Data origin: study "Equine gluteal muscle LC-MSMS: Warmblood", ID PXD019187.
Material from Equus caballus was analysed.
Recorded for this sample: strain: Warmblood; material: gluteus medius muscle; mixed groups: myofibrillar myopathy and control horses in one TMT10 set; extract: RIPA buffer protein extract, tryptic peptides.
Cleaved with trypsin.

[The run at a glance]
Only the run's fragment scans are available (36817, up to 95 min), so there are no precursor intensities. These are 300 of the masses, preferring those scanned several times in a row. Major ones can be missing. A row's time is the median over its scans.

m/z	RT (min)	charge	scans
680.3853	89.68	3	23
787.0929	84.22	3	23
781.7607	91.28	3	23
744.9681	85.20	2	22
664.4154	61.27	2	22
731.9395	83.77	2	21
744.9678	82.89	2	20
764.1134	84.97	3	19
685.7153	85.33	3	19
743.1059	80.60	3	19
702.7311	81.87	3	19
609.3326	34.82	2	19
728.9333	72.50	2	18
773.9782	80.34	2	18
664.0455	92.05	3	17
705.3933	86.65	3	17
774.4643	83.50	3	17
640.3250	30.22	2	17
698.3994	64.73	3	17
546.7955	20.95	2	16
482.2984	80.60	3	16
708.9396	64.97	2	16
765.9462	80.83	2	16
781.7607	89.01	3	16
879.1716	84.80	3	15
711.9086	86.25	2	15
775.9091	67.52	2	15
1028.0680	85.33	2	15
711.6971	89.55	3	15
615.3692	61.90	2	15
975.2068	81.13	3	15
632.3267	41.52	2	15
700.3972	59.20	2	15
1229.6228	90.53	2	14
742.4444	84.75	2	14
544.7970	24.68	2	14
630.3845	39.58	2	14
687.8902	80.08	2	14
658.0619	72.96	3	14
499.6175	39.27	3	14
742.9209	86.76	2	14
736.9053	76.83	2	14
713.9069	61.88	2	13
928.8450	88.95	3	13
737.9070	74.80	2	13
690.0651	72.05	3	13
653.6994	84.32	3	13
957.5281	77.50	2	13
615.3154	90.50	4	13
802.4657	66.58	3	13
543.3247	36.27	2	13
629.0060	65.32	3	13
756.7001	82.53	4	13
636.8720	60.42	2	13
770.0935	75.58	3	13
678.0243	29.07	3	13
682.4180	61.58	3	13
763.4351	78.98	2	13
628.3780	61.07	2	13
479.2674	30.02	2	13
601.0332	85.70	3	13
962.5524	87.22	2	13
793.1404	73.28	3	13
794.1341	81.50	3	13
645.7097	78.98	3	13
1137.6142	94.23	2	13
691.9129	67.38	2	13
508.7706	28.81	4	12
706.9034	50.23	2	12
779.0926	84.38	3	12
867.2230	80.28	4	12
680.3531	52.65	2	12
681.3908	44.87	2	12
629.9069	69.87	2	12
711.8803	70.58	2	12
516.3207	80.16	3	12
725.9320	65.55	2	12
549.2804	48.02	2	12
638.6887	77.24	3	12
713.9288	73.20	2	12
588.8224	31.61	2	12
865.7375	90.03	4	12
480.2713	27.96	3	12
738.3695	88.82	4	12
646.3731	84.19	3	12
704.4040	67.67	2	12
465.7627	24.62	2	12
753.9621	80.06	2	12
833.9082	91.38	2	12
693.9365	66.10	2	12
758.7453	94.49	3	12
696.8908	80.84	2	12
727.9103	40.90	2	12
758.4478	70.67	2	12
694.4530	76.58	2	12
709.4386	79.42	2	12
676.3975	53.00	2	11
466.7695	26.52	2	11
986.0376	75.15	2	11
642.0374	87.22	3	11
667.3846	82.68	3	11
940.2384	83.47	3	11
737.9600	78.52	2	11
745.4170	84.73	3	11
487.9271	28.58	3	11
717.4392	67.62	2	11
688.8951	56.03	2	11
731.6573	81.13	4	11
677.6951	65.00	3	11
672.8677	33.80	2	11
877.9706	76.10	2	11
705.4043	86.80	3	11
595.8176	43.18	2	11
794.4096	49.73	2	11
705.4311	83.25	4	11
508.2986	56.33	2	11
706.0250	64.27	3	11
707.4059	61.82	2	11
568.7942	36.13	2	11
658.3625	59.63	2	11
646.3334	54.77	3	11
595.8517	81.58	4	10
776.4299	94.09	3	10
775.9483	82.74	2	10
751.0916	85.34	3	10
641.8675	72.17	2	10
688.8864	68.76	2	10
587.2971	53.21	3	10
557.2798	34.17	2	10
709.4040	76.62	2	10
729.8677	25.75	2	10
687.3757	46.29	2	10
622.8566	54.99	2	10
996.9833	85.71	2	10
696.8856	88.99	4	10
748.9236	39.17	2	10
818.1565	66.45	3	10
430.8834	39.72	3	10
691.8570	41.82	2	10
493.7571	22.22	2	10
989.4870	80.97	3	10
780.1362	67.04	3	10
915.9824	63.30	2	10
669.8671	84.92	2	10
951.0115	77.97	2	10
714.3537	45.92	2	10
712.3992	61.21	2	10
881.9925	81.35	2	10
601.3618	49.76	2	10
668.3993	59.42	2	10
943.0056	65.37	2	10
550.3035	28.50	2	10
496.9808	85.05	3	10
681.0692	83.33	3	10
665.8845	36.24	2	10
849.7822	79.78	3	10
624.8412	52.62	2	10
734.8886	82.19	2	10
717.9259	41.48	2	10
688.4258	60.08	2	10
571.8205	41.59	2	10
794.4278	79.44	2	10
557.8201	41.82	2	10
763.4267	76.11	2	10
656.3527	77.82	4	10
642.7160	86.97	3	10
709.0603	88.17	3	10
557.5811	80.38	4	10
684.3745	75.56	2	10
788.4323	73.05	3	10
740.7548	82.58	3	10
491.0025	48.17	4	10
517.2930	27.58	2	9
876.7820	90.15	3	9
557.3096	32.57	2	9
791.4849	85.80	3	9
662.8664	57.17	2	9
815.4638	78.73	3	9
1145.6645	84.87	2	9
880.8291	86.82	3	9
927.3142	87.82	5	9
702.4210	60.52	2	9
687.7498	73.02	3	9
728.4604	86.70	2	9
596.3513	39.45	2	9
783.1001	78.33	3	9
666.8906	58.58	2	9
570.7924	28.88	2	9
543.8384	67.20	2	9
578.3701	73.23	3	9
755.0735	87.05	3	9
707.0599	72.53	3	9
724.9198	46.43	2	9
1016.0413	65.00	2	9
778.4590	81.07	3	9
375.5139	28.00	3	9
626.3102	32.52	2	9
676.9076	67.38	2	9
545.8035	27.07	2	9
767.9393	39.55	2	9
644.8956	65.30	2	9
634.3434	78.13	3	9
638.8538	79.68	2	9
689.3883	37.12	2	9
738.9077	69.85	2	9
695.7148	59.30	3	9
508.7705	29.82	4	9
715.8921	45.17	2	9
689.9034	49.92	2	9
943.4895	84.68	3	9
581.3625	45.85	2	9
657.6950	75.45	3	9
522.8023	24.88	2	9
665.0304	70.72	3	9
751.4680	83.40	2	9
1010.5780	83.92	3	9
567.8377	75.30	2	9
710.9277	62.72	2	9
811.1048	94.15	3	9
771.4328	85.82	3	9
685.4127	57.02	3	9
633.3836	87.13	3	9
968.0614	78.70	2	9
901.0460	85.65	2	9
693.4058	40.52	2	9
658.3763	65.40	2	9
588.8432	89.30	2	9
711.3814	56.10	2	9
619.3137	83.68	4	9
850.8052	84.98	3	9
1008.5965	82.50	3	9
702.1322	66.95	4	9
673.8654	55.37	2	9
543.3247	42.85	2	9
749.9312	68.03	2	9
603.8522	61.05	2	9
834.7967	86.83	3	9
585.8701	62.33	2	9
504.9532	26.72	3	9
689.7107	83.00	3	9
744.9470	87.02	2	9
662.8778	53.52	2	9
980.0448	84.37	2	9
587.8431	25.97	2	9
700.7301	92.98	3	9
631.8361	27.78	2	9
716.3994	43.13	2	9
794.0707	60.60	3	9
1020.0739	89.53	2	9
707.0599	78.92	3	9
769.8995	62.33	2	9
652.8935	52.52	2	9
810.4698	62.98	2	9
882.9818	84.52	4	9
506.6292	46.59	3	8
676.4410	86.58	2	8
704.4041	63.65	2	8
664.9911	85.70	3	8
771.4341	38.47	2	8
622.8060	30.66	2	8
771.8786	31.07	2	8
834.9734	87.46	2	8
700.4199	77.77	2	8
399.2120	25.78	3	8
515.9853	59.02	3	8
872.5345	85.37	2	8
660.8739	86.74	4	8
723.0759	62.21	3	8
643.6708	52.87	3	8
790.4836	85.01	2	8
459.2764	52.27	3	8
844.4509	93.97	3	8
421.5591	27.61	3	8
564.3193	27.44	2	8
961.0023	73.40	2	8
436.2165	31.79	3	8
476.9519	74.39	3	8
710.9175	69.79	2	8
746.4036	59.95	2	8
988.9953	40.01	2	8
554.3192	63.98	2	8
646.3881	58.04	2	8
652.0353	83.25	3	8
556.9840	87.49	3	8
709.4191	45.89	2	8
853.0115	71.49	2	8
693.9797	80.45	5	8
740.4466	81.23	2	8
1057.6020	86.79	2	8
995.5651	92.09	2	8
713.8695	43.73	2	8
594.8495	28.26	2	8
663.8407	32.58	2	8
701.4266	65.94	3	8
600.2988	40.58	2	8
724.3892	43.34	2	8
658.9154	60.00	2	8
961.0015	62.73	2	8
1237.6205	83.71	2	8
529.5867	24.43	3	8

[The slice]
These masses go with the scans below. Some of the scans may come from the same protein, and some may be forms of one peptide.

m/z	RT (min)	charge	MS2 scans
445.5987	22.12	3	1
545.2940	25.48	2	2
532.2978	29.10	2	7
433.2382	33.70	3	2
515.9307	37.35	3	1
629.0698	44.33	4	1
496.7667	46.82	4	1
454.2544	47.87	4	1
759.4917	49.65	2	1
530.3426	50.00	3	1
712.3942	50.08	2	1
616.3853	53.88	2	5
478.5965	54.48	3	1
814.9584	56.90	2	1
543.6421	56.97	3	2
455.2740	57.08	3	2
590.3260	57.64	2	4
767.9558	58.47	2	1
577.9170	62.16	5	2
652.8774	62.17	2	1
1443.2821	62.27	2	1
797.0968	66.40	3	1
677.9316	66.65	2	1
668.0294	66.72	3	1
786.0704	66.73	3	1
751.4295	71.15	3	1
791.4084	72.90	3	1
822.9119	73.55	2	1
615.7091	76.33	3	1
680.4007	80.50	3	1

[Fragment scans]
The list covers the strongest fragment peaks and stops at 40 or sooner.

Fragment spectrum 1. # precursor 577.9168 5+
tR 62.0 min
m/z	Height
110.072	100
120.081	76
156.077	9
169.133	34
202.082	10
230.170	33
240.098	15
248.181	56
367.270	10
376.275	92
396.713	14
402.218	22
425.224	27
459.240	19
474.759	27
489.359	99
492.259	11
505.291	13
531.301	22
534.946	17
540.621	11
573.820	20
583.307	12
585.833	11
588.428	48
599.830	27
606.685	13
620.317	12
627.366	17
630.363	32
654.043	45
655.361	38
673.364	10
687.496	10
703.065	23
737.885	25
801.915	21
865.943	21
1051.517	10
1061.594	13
Sequences that fit:
- (+229.16)-GDGPVHGVIHFEQQQEGGPVVLK(+229.16) (99%)
Peak labels:
  110.072 imm. H
  120.081 imm. F
  230.170 whole tag
  376.275 y1
  396.713 b6++
  402.218 b2
  425.224 b7++
  459.240 b3
  474.759 b8++
  489.359 y2
  492.259 b12+++
  531.301 b9++
  534.946 b13+++
  588.428 y3
  599.830 b10++
  620.317 b15+++
  627.366 a5
  655.361 b5
  673.364 b11++
  687.496 y4
  737.885 b12++
  801.915 b13++
  865.943 b14++
  1051.517 b18++
  1061.594 b9

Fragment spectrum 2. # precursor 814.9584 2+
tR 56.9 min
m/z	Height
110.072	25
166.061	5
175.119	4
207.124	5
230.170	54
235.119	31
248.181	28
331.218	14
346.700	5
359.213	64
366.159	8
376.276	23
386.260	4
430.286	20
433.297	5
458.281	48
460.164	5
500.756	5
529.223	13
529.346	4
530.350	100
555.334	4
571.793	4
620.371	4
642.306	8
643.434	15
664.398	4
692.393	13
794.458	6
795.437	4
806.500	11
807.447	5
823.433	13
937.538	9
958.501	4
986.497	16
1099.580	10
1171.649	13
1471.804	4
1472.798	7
Sequences that fit:
- (+229.16)-EVPHMYIPGK(+229.16) (99%)
Peak labels:
  110.072 imm. H
  207.124 internal-PH-CO
  230.170 whole tag
  235.119 internal-PH
  331.218 a1
  359.213 b1
  366.159 internal-PHM
  376.276 y1
  430.286 a2
  433.297 y2
  458.281 b2
  529.223 internal-PHMY
  530.350 y3
  555.334 b3
  642.306 internal-PHMYI
  643.434 y4
  664.398 a4
  692.393 b4
  795.437 a5
  806.500 y5
  823.433 b5
  937.538 y6
  958.501 a6
  986.497 b6
  1099.580 b7
  1171.649 y8

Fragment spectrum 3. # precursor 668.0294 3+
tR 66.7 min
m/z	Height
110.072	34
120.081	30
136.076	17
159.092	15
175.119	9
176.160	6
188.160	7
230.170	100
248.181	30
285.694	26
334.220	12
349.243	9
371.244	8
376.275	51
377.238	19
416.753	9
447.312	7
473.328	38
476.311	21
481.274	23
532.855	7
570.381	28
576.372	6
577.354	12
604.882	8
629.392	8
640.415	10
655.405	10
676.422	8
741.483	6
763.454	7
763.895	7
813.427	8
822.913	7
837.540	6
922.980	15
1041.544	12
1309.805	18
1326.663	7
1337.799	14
Sequences that fit:
- (+229.16)-FVTVSYDEWNRK(+229.16) (99%)
Peak labels:
  120.081 imm. F
  136.076 imm. Y
  159.092 imm. W
  230.170 whole tag
  349.243 a1
  376.275 y1
  377.238 b1
  416.753 y4++
  476.311 b2
  481.274 y5++
  577.354 b3
  629.392 y3-NH3
  676.422 b4
  763.454 b5
  763.895 y10++
  813.427 y11++
  1041.544 b7
  1326.663 y8

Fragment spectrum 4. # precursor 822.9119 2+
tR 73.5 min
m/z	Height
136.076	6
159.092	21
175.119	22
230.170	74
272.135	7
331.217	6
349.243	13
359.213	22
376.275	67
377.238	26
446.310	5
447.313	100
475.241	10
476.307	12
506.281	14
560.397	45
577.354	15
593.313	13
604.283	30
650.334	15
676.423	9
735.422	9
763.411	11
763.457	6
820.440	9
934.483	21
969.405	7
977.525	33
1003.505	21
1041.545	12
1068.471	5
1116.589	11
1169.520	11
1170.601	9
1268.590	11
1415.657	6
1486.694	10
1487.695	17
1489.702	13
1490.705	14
Against scan 3, this peptide measures about 357.26 Da lighter. The peaks in common include that scan's b1, b2, b3, b4, b5 and b7. Shifted by that mass: that scan's y8 to 969.405 (y7 here).
Sequences that fit:
- (+229.16)-FVTVSYDEWNR (99%)
Peak labels:
  136.076 imm. Y
  159.092 imm. W
  175.119 y1
  230.170 whole tag
  272.135 y2-NH3
  349.243 a1
  377.238 b1
  475.241 y3
  476.307 b2
  577.354 b3
  604.283 y4
  676.423 b4
  763.457 b5
  969.405 y7
  1041.545 b7
  1068.471 y8
  1169.520 y9
  1268.590 y10

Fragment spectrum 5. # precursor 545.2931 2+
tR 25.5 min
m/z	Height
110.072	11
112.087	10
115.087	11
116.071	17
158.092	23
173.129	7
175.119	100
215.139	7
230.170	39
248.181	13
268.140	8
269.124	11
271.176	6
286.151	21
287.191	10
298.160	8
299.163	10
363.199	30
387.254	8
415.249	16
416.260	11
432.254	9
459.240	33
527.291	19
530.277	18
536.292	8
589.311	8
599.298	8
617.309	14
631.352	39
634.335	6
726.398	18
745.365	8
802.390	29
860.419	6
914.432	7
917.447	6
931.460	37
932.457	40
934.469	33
Sequences that fit:
- (+229.16)-GGDASQGLR (99%)
Peak labels:
  112.087 imm. R-NH3
  158.092 y1-NH3
  175.119 y1
  230.170 whole tag
  271.176 y2-NH3
  287.191 b1
  459.240 b3
  530.277 b4
  536.292 precursor-H2O++
  589.311 a5
  599.298 b5-H2O
  617.309 b5
  631.352 y6
  745.365 b6
  802.390 b7

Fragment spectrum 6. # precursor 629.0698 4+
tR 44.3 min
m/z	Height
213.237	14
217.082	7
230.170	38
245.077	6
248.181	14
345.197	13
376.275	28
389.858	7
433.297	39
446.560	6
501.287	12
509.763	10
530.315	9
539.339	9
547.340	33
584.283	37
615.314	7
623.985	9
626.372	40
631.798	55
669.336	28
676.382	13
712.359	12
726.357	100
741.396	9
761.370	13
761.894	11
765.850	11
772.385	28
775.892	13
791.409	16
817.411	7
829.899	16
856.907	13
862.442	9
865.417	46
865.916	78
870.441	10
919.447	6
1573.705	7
Sequences that fit:
- (+229.16)-DEERHVGDLGNVTADENGK(+229.16) (99%)
Peak labels:
  217.082 internal-DE-CO
  230.170 whole tag
  245.077 internal-DE
  345.197 b1
  376.275 y1
  389.858 b8+++
  433.297 y2
  446.560 b10+++
  530.315 y3-NH3
  547.340 y3
  584.283 b8++
  669.336 b10++
  676.382 y4
  726.357 b11++
  775.892 b12++
  791.409 y5
  817.411 b13-H2O++
  862.442 y6
  919.447 b15++
Probably co-isolated: (+229.16)-DGVEMTREDSYK(+229.16) (3+), giving b3 501.287, y2 539.339, y3 626.372, y4 741.396, b5 761.370, y5 870.441

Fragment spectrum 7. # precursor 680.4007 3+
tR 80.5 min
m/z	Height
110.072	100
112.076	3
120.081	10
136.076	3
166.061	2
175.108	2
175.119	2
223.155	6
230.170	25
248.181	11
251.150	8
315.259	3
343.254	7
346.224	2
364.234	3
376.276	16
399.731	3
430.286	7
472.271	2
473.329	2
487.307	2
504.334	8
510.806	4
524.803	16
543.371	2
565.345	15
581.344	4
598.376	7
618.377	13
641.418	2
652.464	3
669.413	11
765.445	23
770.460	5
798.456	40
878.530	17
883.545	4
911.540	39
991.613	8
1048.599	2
Sequences that fit:
- (+229.16)-LSPAAELHLIFNQK(+229.16) (99%)
Peak labels:
  110.072 imm. H
  120.081 imm. F
  223.155 internal-LH-CO
  230.170 whole tag
  251.150 internal-LH
  315.259 a1
  343.254 b1
  364.234 internal-LHL
  376.276 y1
  430.286 b2
  487.307 y2-NH3
  504.334 y2
  524.803 b8++
  581.344 b9++
  598.376 b4
  618.377 y3
  641.418 a5
  669.413 b5
  765.445 y4
  770.460 a6
  798.456 b6
  878.530 y5
  883.545 a7
  911.540 b7
  991.613 y6
  1048.599 b8

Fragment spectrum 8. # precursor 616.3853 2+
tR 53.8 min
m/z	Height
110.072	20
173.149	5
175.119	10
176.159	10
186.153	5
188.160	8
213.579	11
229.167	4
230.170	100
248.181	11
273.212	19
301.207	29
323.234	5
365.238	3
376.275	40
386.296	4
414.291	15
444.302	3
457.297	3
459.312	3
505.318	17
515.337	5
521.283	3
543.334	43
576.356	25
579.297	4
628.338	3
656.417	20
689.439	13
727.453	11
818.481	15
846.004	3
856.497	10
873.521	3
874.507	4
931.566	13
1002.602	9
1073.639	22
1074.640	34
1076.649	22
Sequences that fit:
- (+229.16)-ALEIAEK(+229.16) (99%)
Peak labels:
  230.170 whole tag
  273.212 a1
  301.207 b1
  376.275 y1
  386.296 a2
  414.291 b2
  505.318 y2
  515.337 a3
  543.334 b3
  576.356 y3
  656.417 b4
  689.439 y4
  727.453 b5
  818.481 y5
  856.497 b6
  931.566 y6

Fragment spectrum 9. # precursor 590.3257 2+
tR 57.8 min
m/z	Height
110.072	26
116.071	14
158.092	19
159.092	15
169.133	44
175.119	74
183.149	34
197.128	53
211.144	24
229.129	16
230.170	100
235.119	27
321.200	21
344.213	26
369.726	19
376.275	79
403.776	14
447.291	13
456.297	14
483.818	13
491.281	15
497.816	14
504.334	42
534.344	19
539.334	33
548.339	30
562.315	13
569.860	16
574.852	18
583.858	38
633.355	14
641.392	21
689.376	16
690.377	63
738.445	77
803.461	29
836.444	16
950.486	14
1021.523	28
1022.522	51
Sequences that fit:
- (+229.16)-NFAAGIMAR (99%)
Peak labels:
  158.092 y1-NH3
  175.119 y1
  229.129 y2-NH3
  230.170 whole tag
  344.213 b1
  491.281 b2
  562.315 b3
  633.355 b4
  689.376 y7
  690.377 b5
  803.461 b6
  836.444 y8

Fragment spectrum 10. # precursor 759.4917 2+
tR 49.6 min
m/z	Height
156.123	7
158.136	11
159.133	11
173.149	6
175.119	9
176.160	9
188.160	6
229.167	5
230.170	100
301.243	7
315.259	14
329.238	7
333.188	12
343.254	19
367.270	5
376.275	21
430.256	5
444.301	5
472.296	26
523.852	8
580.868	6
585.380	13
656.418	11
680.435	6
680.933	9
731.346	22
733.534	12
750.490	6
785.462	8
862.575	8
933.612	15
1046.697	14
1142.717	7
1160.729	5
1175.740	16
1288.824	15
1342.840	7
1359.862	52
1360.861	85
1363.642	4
Sequences that fit:
- (+229.16)-LELAEK(+229.16)K(+229.16) (50%)
- (+229.16)-LEIAEK(+229.16)K(+229.16) (50%)
The I/L forms fit the peaks equally well.
Peak labels (first sequence):
  230.170 whole tag
  315.259 a1
  343.254 b1
  376.275 y1
  444.301 a2
  472.296 b2
  523.852 y5++
  585.380 b3
  656.418 b4
  733.534 y2
  750.490 precursor-H2O++
  785.462 b5
  862.575 y3
  933.612 y4
  1046.697 y5
  1142.717 b6
  1175.740 y6

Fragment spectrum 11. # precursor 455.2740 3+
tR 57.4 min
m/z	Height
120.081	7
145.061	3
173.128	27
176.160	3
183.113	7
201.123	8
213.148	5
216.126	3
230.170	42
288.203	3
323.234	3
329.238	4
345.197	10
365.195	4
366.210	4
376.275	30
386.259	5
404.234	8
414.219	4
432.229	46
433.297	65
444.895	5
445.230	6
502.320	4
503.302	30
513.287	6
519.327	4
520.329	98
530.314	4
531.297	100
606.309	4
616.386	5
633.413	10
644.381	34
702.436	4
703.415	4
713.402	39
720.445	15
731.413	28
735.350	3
Sequences that fit:
- (+229.16)-DSVISLSGK(+229.16) (99%)
Peak labels:
  145.061 internal-SG
  173.128 internal-IS-CO
  183.113 internal-IS-H2O
  201.123 internal-IS
  230.170 whole tag
  345.197 b1
  376.275 y1
  404.234 a2
  414.219 b2-H2O
  432.229 b2
  433.297 y2
  502.320 y3-H2O
  503.302 a3
  513.287 b3-H2O
  520.329 y3
  531.297 b3
  616.386 y4-NH3
  633.413 y4
  644.381 b4
  702.436 y5-H2O
  703.415 y5-NH3
  713.402 b5-H2O
  720.445 y5
  731.413 b5

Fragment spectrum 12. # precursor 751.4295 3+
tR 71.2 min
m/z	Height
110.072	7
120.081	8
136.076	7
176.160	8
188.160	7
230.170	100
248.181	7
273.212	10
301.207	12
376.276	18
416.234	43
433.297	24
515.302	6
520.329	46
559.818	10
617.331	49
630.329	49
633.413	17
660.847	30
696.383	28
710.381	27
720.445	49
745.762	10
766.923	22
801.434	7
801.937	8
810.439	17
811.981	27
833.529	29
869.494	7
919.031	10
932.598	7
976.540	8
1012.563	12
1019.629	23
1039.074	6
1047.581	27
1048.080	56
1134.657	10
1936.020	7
Relative to scan 11, this peptide measures about 888.47 Da heavier. Shared peaks include scan 11's y1, y2, y3, y4 and y5.
Sequences that fit:
- (+229.16)-ADVDMK(+229.16)DSVISLSGK(+229.16) (99%)
Peak labels:
  230.170 whole tag
  273.212 a1
  301.207 b1
  376.276 y1
  416.234 b2
  433.297 y2
  515.302 b3
  520.329 y3
  559.818 b6++
  617.331 b7++
  630.329 b4
  633.413 y4
  660.847 b8++
  710.381 b9++
  720.445 y5
  745.762 precursor-NH3+++
  766.923 b10++
  801.434 b11-H2O++
  801.937 b11-H2O++ M+1
  810.439 b11++
  811.981 y11++
  833.529 y6
  869.494 y12++
  919.031 y13++
  932.598 y7
  976.540 y14++
  1019.629 y8
  1134.657 y9

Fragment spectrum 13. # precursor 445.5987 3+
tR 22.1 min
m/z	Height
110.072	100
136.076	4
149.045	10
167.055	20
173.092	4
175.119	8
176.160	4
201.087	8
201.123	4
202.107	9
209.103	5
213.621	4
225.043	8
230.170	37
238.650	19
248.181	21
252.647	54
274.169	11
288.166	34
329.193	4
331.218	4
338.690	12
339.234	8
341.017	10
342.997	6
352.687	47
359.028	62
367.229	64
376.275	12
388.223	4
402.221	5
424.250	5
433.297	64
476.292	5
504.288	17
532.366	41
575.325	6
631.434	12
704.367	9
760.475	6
Sequences that fit:
- (+229.16)-HHAEVVGK(+229.16) (99%)
Peak labels:
  110.072 imm. H
  173.092 internal-AE-CO
  201.087 internal-AE
  209.103 internal-HA
  230.170 whole tag
  252.647 b2++
  288.166 b3++
  339.234 a1
  352.687 b4++
  367.229 b1
  376.275 y1
  402.221 b5++
  433.297 y2
  476.292 a2
  504.288 b2
  532.366 y3
  575.325 b3
  631.434 y4
  704.367 b4
  760.475 y5

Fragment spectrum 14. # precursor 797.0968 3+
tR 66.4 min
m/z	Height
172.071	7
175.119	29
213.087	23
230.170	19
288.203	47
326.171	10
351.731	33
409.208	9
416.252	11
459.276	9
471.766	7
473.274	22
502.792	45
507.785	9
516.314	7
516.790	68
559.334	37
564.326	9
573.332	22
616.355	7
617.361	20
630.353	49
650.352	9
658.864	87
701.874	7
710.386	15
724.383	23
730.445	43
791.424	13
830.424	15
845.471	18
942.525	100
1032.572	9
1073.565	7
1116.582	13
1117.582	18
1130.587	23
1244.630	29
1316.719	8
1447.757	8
Sequences that fit:
- (+229.16)-K(+229.16)DENSINGMPDITVEIR (99%)
Peak labels:
  172.071 internal-NG
  175.119 y1
  213.087 internal-PD
  230.170 whole tag
  288.203 y2
  326.171 internal-PDI
  351.731 b2++
  416.252 b3++
  471.766 y8++
  473.274 b4++
  507.785 b5-H2O++
  516.314 y4
  516.790 b5++
  564.326 b6-H2O++
  573.332 b6++
  617.361 y5
  630.353 b7++
  650.352 b8-NH3++
  658.864 b8++
  724.383 b9++
  730.445 y6
  791.424 precursor-NH3+++
  830.424 b11++
  845.471 y7
  942.525 y8
  1032.572 b5
  1073.565 y9
  1130.587 y10
  1244.630 y11
  1316.719 b8
  1447.757 b9

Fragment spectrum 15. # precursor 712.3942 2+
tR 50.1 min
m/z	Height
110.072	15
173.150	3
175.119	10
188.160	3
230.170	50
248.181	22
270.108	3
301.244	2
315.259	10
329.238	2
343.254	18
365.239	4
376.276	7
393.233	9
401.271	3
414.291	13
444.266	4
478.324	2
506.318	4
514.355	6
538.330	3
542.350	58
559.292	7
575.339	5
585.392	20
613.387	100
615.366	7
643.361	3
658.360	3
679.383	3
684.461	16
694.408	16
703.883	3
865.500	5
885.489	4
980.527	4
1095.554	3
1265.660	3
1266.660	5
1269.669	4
Sequences that fit:
- (+229.16)-VDDVINVAGHR (90%)
Peak labels:
  110.072 imm. H
  175.119 y1
  230.170 whole tag
  301.244 a1
  329.238 b1
  444.266 b2
  559.292 b3
  658.360 b4
  703.883 precursor-NH3++
  865.500 y8
  885.489 b6
  980.527 y9
  1095.554 y10

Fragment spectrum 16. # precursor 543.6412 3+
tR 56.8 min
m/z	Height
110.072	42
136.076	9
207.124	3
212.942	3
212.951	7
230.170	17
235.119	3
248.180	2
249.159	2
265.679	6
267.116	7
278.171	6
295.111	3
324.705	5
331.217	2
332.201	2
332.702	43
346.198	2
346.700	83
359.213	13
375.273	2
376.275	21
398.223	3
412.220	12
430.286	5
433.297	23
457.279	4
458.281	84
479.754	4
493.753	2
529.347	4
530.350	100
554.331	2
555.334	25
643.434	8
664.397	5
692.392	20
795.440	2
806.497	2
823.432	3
Same neutral mass as scan 2, in a different charge state and at about the same time. Recurring here: that scan's b3, b4, b5, y1, y2, y3, y4 and y5.
Sequences that fit:
- (+229.16)-EVPHMYIPGK(+229.16) (99%)
Peak labels:
  110.072 imm. H
  136.076 imm. Y
  207.124 internal-PH-CO
  230.170 whole tag
  235.119 internal-PH
  265.679 y3++
  267.116 internal-MY-CO
  295.111 internal-MY
  331.217 a1
  346.700 b4++
  359.213 b1
  376.275 y1
  412.220 b5++
  430.286 a2
  433.297 y2
  458.281 b2
  493.753 b6++
  530.350 y3
  555.334 b3
  643.434 y4
  664.397 a4
  692.392 b4
  795.440 a5
  806.497 y5
  823.432 b5

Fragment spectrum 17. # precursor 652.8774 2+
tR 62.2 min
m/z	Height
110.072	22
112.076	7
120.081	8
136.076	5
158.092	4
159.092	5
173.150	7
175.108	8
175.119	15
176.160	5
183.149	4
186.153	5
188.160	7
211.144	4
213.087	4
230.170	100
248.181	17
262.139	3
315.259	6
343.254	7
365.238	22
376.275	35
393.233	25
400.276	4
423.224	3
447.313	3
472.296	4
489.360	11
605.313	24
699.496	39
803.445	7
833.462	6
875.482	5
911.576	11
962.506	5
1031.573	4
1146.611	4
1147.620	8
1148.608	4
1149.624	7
Sequences that fit:
- (+229.16)-LEFGAGAVGVR (90%)
Peak labels:
  120.081 imm. F
  158.092 y1-NH3
  175.119 y1
  230.170 whole tag
  315.259 a1
  343.254 b1
  472.296 b2
  833.462 y9
  875.482 b7
  962.506 y10
  1031.573 b9

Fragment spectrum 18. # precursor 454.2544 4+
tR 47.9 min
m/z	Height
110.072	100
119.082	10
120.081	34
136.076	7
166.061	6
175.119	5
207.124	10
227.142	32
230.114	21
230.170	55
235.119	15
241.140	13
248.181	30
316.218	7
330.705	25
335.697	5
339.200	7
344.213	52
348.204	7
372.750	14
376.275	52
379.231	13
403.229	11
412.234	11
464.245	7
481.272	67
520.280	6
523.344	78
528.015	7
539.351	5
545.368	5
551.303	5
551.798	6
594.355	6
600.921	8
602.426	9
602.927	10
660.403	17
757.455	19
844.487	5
Sequences that fit:
- (+229.16)-NHLTQFSPHFK(+229.16) (99%)
Peak labels:
  110.072 imm. H
  120.081 imm. F
  207.124 internal-PH-CO
  230.114 internal-TQ
  230.170 whole tag
  235.119 internal-PH
  241.140 b2++
  316.218 a1
  330.705 y3++
  339.200 b4-H2O++
  344.213 b1
  348.204 b4++
  376.275 y1
  379.231 y4++
  403.229 b5-H2O++
  412.234 b5++
  464.245 b2-NH3
  481.272 b2
  520.280 b7-H2O++
  523.344 y2
  551.303 y7-H2O++
  551.798 y7-NH3++
  594.355 b3
  660.403 y3
  757.455 y4
  844.487 y5

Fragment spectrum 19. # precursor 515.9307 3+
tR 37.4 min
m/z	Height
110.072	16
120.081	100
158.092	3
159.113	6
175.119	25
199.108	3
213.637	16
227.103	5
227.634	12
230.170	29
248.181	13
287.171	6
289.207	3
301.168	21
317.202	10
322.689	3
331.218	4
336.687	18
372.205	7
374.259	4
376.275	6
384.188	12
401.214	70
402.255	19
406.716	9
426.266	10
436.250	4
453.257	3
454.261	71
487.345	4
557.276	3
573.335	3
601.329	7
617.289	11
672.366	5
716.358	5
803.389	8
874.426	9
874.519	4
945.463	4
Sequences that fit:
- (+229.16)-SHFAASVTDPER (99%)
Peak labels:
  110.072 imm. H
  120.081 imm. F
  158.092 y1-NH3
  175.119 y1
  199.108 internal-PE-CO
  227.103 internal-PE
  227.634 b2++
  230.170 whole tag
  289.207 a1
  301.168 b3++
  317.202 b1
  336.687 b4++
  372.205 b5++
  384.188 y3-NH3
  401.214 y3
  406.716 b6-H2O++
  426.266 a2
  436.250 b2-H2O
  454.261 b2
  573.335 a3
  601.329 b3
  617.289 y5
  672.366 b4
  716.358 y6
  803.389 y7
  874.426 y8
  945.463 y9

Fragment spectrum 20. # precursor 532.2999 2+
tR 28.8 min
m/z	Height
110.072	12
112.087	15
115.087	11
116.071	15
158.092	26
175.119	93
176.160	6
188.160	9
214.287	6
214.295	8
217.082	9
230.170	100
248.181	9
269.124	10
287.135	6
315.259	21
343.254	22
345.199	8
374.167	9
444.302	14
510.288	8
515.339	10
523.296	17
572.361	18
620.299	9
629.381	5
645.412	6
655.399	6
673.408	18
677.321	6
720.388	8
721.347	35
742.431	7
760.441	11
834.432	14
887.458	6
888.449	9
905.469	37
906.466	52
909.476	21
Sequences that fit:
- (+229.16)-ITAGTSER (99%)
Peak labels:
  112.087 imm. R-NH3
  158.092 y1-NH3
  175.119 y1
  217.082 internal-SE
  230.170 whole tag
  287.135 y2-NH3
  315.259 a1
  343.254 b1
  374.167 y3-NH3
  444.302 b2
  515.339 b3
  523.296 precursor-H2O++
  572.361 b4
  620.299 y6
  645.412 a5
  655.399 b5-H2O
  673.408 b5
  721.347 y7
  742.431 b6-H2O
  760.441 b6

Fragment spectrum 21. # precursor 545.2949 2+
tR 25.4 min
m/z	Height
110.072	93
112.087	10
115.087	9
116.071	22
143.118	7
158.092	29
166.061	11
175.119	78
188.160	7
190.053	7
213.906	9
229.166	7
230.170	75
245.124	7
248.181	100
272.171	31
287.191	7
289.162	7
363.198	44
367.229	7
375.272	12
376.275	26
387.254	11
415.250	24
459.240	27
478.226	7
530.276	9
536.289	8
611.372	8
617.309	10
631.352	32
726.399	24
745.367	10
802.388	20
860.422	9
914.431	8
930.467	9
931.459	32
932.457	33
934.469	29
Same precursor as scan 5 and at about the same time. The peaks in common include that scan's b1, b3, b4, b5, b6, b7, y1 and y6.
Sequences that fit:
- (+229.16)-GGDASQGLR (99%)
Peak labels:
  112.087 imm. R-NH3
  158.092 y1-NH3
  175.119 y1
  230.170 whole tag
  287.191 b1
  459.240 b3
  530.276 b4
  536.289 precursor-H2O++
  617.309 b5
  631.352 y6
  745.367 b6
  802.388 b7
Probably co-isolated: (+229.16)-GGAPVDTSR (2+), giving y3 363.198, b3 415.250, y4 478.226, b5 611.372, b6 726.399

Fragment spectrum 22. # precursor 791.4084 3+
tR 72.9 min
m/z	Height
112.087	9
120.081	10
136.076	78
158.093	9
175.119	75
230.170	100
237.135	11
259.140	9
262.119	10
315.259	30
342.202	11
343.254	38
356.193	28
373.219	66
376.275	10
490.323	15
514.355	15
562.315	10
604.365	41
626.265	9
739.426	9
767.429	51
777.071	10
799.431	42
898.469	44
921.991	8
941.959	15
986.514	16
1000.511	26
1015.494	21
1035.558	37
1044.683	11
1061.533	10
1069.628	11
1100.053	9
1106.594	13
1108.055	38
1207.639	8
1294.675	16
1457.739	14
Sequences that fit:
- (+229.16)-LFNYMYSTAPRPSLEPTR (99%)
Peak labels:
  112.087 imm. R-NH3
  120.081 imm. F
  136.076 imm. Y
  158.093 y1-NH3
  175.119 y1
  230.170 whole tag
  259.140 y2-NH3
  262.119 internal-FN
  315.259 a1
  343.254 b1
  356.193 y3-NH3
  373.219 y3
  490.323 b2
  562.315 y10++
  604.365 b3
  739.426 a4
  767.429 b4
  799.431 y7
  898.469 b5
  941.959 y16++
  1000.511 b15++
  1015.494 y17++
  1035.558 y9-NH3
  1061.533 b6
  1106.594 y10-NH3
  1207.639 y11-NH3
  1294.675 y12-NH3
  1457.739 y13-NH3

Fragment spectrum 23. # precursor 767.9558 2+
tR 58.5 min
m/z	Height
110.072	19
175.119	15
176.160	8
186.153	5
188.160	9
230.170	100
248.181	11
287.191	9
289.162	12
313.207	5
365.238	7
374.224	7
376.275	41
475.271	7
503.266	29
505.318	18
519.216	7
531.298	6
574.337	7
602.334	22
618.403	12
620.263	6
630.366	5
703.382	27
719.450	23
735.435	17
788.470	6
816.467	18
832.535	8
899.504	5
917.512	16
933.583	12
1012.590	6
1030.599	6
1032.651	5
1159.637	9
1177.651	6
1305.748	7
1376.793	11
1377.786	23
Sequences that fit:
- (+229.16)-GSEVTITIEK(+229.16) (99%)
Peak labels:
  230.170 whole tag
  287.191 b1
  374.224 b2
  376.275 y1
  475.271 a3
  503.266 b3
  505.318 y2
  574.337 a4
  602.334 b4
  618.403 y3
  703.382 b5
  719.450 y4
  788.470 a6
  816.467 b6
  832.535 y5
  899.504 b7-H2O
  917.512 b7
  933.583 y6
  1012.590 b8-H2O
  1030.599 b8
  1032.651 y7
  1159.637 b9

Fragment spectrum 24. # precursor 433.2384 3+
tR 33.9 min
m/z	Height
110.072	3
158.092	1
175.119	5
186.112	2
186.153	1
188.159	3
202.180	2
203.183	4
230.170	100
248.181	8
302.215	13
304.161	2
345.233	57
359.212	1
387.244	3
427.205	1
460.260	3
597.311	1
Sequences that fit:
- (+229.16)-ETLQGLHDR (90%)
Peak labels:
  110.072 imm. H
  158.092 y1-NH3
  175.119 y1
  230.170 whole tag
  359.212 b1
  427.205 y3
  460.260 b2
  597.311 y5

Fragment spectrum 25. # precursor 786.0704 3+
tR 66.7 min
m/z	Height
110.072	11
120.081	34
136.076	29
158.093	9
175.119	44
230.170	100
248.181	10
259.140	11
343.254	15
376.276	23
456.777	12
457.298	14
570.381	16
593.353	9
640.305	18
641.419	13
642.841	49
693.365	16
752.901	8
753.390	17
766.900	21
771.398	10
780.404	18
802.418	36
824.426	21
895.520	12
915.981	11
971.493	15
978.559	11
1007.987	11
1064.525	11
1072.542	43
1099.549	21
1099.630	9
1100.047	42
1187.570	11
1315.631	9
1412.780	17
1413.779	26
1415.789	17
Sequences that fit:
- (+229.16)-LNIARDEQDTFAINSYTR (99%)
Peak labels:
  120.081 imm. F
  136.076 imm. Y
  158.093 y1-NH3
  175.119 y1
  230.170 whole tag
  259.140 y2-NH3
  343.254 b1
  456.777 b6++
  457.298 b2
  570.381 b3
  640.305 y5
  641.419 b4
  642.841 b9++
  693.365 b10++
  753.390 y6
  766.900 b11++
  780.404 precursor-NH3+++
  802.418 b12++
  824.426 y7
  895.520 b6-NH3
  915.981 b14++
  971.493 y8
  1072.542 y9
  1187.570 y10
  1315.631 y11

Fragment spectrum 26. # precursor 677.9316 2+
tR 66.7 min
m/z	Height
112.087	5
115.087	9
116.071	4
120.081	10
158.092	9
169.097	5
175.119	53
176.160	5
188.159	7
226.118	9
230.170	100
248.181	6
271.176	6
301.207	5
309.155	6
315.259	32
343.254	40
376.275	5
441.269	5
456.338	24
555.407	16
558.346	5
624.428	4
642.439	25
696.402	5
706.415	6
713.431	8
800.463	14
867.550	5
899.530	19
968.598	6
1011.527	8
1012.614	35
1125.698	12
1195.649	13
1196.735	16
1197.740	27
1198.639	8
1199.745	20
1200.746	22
Sequences that fit:
- (+229.16)-IIVSPQTVLR (99%)
Peak labels:
  112.087 imm. R-NH3
  158.092 y1-NH3
  175.119 y1
  226.118 internal-PQ
  230.170 whole tag
  271.176 y2-NH3
  315.259 a1
  343.254 b1
  456.338 b2
  555.407 b3
  624.428 b4-H2O
  642.439 b4
  696.402 y6-NH3
  713.431 y6
  800.463 y7
  867.550 b6
  899.530 y8
  968.598 b7
  1012.614 y9

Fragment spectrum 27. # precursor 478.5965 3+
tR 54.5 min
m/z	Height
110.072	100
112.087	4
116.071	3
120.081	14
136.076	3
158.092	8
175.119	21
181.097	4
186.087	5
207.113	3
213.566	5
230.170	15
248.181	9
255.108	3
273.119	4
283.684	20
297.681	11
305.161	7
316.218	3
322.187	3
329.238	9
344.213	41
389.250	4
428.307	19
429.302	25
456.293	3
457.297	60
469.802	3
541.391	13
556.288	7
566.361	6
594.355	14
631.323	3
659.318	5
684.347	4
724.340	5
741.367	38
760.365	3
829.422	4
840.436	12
Sequences that fit:
- (+229.16)-NIHVGQSFFR (99%)
Peak labels:
  110.072 imm. H
  112.087 imm. R-NH3
  120.081 imm. F
  158.092 y1-NH3
  175.119 y1
  186.087 internal-GQ
  230.170 whole tag
  255.108 internal-GQS-H2O
  273.119 internal-GQS
  297.681 b3++
  305.161 y2-NH3
  316.218 a1
  322.187 y2
  344.213 b1
  429.302 a2
  457.297 b2
  556.288 y4
  566.361 a3
  594.355 b3
  684.347 y5
  724.340 y6-NH3
  741.367 y6
  840.436 y7

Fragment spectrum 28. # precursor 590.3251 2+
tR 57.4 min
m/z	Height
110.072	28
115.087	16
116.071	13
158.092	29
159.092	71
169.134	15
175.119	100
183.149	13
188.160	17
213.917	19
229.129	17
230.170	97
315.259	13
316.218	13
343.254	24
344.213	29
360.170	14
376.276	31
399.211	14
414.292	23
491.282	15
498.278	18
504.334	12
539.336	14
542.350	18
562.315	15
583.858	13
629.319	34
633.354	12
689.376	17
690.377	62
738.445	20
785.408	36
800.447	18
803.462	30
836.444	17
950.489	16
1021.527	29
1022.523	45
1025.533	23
The same precursor as scan 9 and at about the same time. Shared peaks include that scan's b2, b3, b4, b5, b6, y1, y7 and y8.
Sequences that fit:
- (+229.16)-NFAAGIMAR (99%)
Peak labels:
  158.092 y1-NH3
  175.119 y1
  229.129 y2-NH3
  230.170 whole tag
  316.218 a1
  344.213 b1
  360.170 y3-NH3
  491.282 b2
  562.315 b3
  633.354 b4
  689.376 y7
  690.377 b5
  803.462 b6
  836.444 y8
Probably co-isolated: (+229.16)-LAQSNGWGVMVSHR (3+), giving y3 399.211, b2 414.292, y4 498.278, b3 542.350, y5 629.319, y7 785.408, b6 800.447

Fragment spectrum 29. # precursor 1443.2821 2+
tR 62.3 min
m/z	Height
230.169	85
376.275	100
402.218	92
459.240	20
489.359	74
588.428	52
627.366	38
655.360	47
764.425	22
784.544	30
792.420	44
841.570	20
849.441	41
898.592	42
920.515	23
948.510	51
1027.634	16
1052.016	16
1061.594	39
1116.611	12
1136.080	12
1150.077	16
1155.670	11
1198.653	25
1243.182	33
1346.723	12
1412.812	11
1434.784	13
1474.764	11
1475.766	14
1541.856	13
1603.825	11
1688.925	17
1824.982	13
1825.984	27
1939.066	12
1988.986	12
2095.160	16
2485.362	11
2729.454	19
The same neutral mass as scan 1, in a different charge state and at about the same time. The peaks in common include scan 1's b2, b3, b5, b9, y1, y2 and y3.
Sequences that fit:
- (+229.16)-GDGPVHGVIHFEQQQEGGPVVLK(+229.16) (99%)
Peak labels:
  230.169 whole tag
  376.275 y1
  402.218 b2
  459.240 b3
  489.359 y2
  588.428 y3
  627.366 a5
  655.360 b5
  764.425 a6
  784.544 y5
  792.420 b6
  841.570 y6
  849.441 b7
  898.592 y7
  920.515 a8
  948.510 b8
  1027.634 y8
  1061.594 b9
  1198.653 b10
  1434.784 precursor-NH3++
  1474.764 b12
  1475.766 b12 M+1
  1824.982 y14
  1825.984 y14 M+1

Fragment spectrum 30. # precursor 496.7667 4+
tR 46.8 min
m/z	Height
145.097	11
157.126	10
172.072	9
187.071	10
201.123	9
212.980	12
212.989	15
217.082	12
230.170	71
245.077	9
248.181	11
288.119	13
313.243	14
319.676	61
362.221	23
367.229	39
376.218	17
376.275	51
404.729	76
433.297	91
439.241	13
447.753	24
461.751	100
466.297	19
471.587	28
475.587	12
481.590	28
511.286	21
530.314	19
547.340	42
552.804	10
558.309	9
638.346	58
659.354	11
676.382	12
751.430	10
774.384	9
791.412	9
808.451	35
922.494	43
Against scan 6, the neutral mass is about 529.21 Da lighter. The peaks in common include scan 6's y1, y2, y3, y4 and y5. Moved by the same mass, divided by the ion's charge: scan 6's b8++ to 319.676 (b4++ here), b10++ to 404.729 (b6++ here), b11++ to 461.751 (b7++ here), b12++ to 511.286 (b8++ here).
Sequences that fit:
- (+229.16)-HVGDLGNVTADENGK(+229.16) (99%)
Peak labels:
  172.072 internal-GN
  187.071 internal-AD
  201.123 internal-VT
  217.082 internal-DE-CO
  230.170 whole tag
  245.077 internal-DE
  288.119 internal-TAD
  319.676 b4++
  367.229 b1
  376.218 b5++
  376.275 y1
  404.729 b6++
  433.297 y2
  461.751 b7++
  466.297 b2
  511.286 b8++
  530.314 y3-NH3
  547.340 y3
  552.804 b9-H2O++
  638.346 b4
  659.354 y4-NH3
  676.382 y4
  751.430 b5
  774.384 y5-NH3
  791.412 y5
  808.451 b6
  922.494 b7

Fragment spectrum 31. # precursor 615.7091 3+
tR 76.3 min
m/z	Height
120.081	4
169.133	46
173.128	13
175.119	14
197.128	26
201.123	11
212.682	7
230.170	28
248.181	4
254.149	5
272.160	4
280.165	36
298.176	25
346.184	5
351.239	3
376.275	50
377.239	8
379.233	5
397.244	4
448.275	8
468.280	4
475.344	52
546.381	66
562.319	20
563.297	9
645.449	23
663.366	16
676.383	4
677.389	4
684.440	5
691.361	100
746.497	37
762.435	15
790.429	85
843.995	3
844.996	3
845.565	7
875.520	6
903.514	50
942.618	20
Sequences that fit:
- (+229.16)-FANEVIPVTVAVK(+229.16) (99%)
Peak labels:
  120.081 imm. F
  169.133 internal-PV-CO
  173.128 internal-VT-CO
  197.128 internal-PV
  201.123 internal-VT
  230.170 whole tag
  254.149 internal-TVA-H2O
  272.160 internal-TVA
  280.165 internal-PVT-H2O
  298.176 internal-PVT
  376.275 y1
  377.239 b1
  397.244 internal-PVTV
  448.275 b2
  468.280 internal-PVTVA
  475.344 y2
  546.381 y3
  562.319 b3
  645.449 y4
  663.366 a4
  691.361 b4
  746.497 y5
  762.435 a5
  790.429 b5
  845.565 y6
  875.520 a6
  903.514 b6
  942.618 y7

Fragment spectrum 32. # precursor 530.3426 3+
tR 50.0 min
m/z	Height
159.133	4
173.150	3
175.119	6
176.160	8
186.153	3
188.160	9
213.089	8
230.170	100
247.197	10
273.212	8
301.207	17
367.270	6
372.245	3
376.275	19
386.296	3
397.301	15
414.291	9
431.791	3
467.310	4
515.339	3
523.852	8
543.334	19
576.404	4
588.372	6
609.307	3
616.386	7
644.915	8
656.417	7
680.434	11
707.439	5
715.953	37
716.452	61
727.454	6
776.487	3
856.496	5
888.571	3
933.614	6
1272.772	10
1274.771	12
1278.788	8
Against scan 8, this peptide measures about 357.25 Da heavier. The peaks in common include scan 8's b1, b2, b3, b4, b5, b6 and y1. Shifted by that mass: that scan's y3 to 933.614 (y4 here).
Sequences that fit:
- (+229.16)-ALEIAEK(+229.16)K(+229.16) (99%)
Peak labels:
  230.170 whole tag
  273.212 a1
  301.207 b1
  367.270 y2++
  376.275 y1
  386.296 a2
  414.291 b2
  431.791 y3++
  467.310 y4++
  515.339 a3
  523.852 y5++
  543.334 b3
  588.372 y6++
  644.915 y7++
  656.417 b4
  727.454 b5
  856.496 b6
  933.614 y4

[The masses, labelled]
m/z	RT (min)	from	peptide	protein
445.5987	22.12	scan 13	(+229.16)-HHAEVVGK(+229.16)	Large ribosomal subunit protein bL21m (A0A9L0TPW3)
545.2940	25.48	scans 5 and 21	(+229.16)-GGDASQGLR	CARNS1
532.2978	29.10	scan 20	(+229.16)-ITAGTSER	ITIH4
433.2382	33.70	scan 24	(+229.16)-ETLQGLHDR	CARNS1
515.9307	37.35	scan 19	(+229.16)-SHFAASVTDPER	ACSS3
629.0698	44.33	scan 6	(+229.16)-DEERHVGDLGNVTADENGK(+229.16)	SOD1
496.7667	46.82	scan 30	(+229.16)-HVGDLGNVTADENGK(+229.16)	SOD1
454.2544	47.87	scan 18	(+229.16)-NHLTQFSPHFK(+229.16)	AGL
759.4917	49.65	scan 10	(+229.16)-LELAEK(+229.16)K(+229.16) (I or L uncertain)	AGL
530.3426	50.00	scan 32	(+229.16)-ALEIAEK(+229.16)K(+229.16)	AGL
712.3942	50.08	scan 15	(+229.16)-VDDVINVAGHR	ACSS3
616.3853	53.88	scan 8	(+229.16)-ALEIAEK(+229.16)	AGL
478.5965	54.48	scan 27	(+229.16)-NIHVGQSFFR	ITIH4
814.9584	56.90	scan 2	(+229.16)-EVPHMYIPGK(+229.16)	AGL
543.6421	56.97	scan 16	(+229.16)-EVPHMYIPGK(+229.16)	AGL
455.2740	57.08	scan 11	(+229.16)-DSVISLSGK(+229.16)	SOD1
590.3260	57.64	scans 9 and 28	(+229.16)-NFAAGIMAR	ITIH4
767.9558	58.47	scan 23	(+229.16)-GSEVTITIEK(+229.16)	MYOM3
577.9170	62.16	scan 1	(+229.16)-GDGPVHGVIHFEQQQEGGPVVLK(+229.16)	SOD1
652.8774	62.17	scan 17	(+229.16)-LEFGAGAVGVR	CARNS1
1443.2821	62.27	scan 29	(+229.16)-GDGPVHGVIHFEQQQEGGPVVLK(+229.16)	SOD1
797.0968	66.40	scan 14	(+229.16)-K(+229.16)DENSINGMPDITVEIR	AGL
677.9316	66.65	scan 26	(+229.16)-IIVSPQTVLR	Large ribosomal subunit protein bL21m (A0A9L0TPW3)
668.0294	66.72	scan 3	(+229.16)-FVTVSYDEWNRK(+229.16)	AGL
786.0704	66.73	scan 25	(+229.16)-LNIARDEQDTFAINSYTR	ACAT1
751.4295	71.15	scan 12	(+229.16)-ADVDMK(+229.16)DSVISLSGK(+229.16)	SOD1
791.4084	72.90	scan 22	(+229.16)-LFNYMYSTAPRPSLEPTR	PDK3
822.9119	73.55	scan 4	(+229.16)-FVTVSYDEWNR	AGL
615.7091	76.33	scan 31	(+229.16)-FANEVIPVTVAVK(+229.16)	ACAT1
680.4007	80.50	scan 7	(+229.16)-LSPAAELHLIFNQK(+229.16)	MYOM3

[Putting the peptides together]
- Scans 1, 6, 11, 12, 29 and 30: 5 peptides of Superoxide dismutase [Cu-Zn] (SOD1, P00443). These scans cover residues 11-33 and 77-110 of its 154 residues.
- Scans 2, 3, 4, 8, 10, 14, 16, 18 and 32: 8 peptides of Glycogen debranching enzyme (AGL, A8BQB4). These scans cover residues 763-772, 792-808, 866-876, 1320-1331 and 1401-1408 of its 1533 residues.
- Scans 5, 17, 21 and 24: 3 peptides of Carnosine synthase 1 (CARNS1, A0A5F5PTY9). These scans cover residues 245-253, 677-687 and 881-889 of its 951 residues.
- Scans 7 and 23: 2 peptides of Myomesin-3 (MYOM3, F6S5A5). These scans cover residues 974-987 and 1330-1339 of its 1379 residues.
- Scans 9, 20, 27 and 28: 3 peptides of Inter-alpha-trypsin inhibitor heavy chain 4 (ITIH4, A0A3Q2H3F6). These scans cover residues 415-423, 693-702 and 713-720 of its 984 residues.
- Scans 13 and 26: 2 peptides of Large ribosomal subunit protein bL21m (A0A9L0TPW3). These scans cover residues 285-292 and 395-404 of its 415 residues.
- Scans 15 and 19: 2 peptides of Acyl-CoA synthetase short-chain family member 3, mitochondrial (ACSS3, A0A3Q2HZ72). These scans cover residues 63-74 and 572-582 of its 704 residues.
- Scans 25 and 31: 2 peptides of Acetyl-CoA acetyltransferase, mitochondrial (ACAT1, F7CE45). These scans cover residues 204-221 and 231-243 of its 427 residues.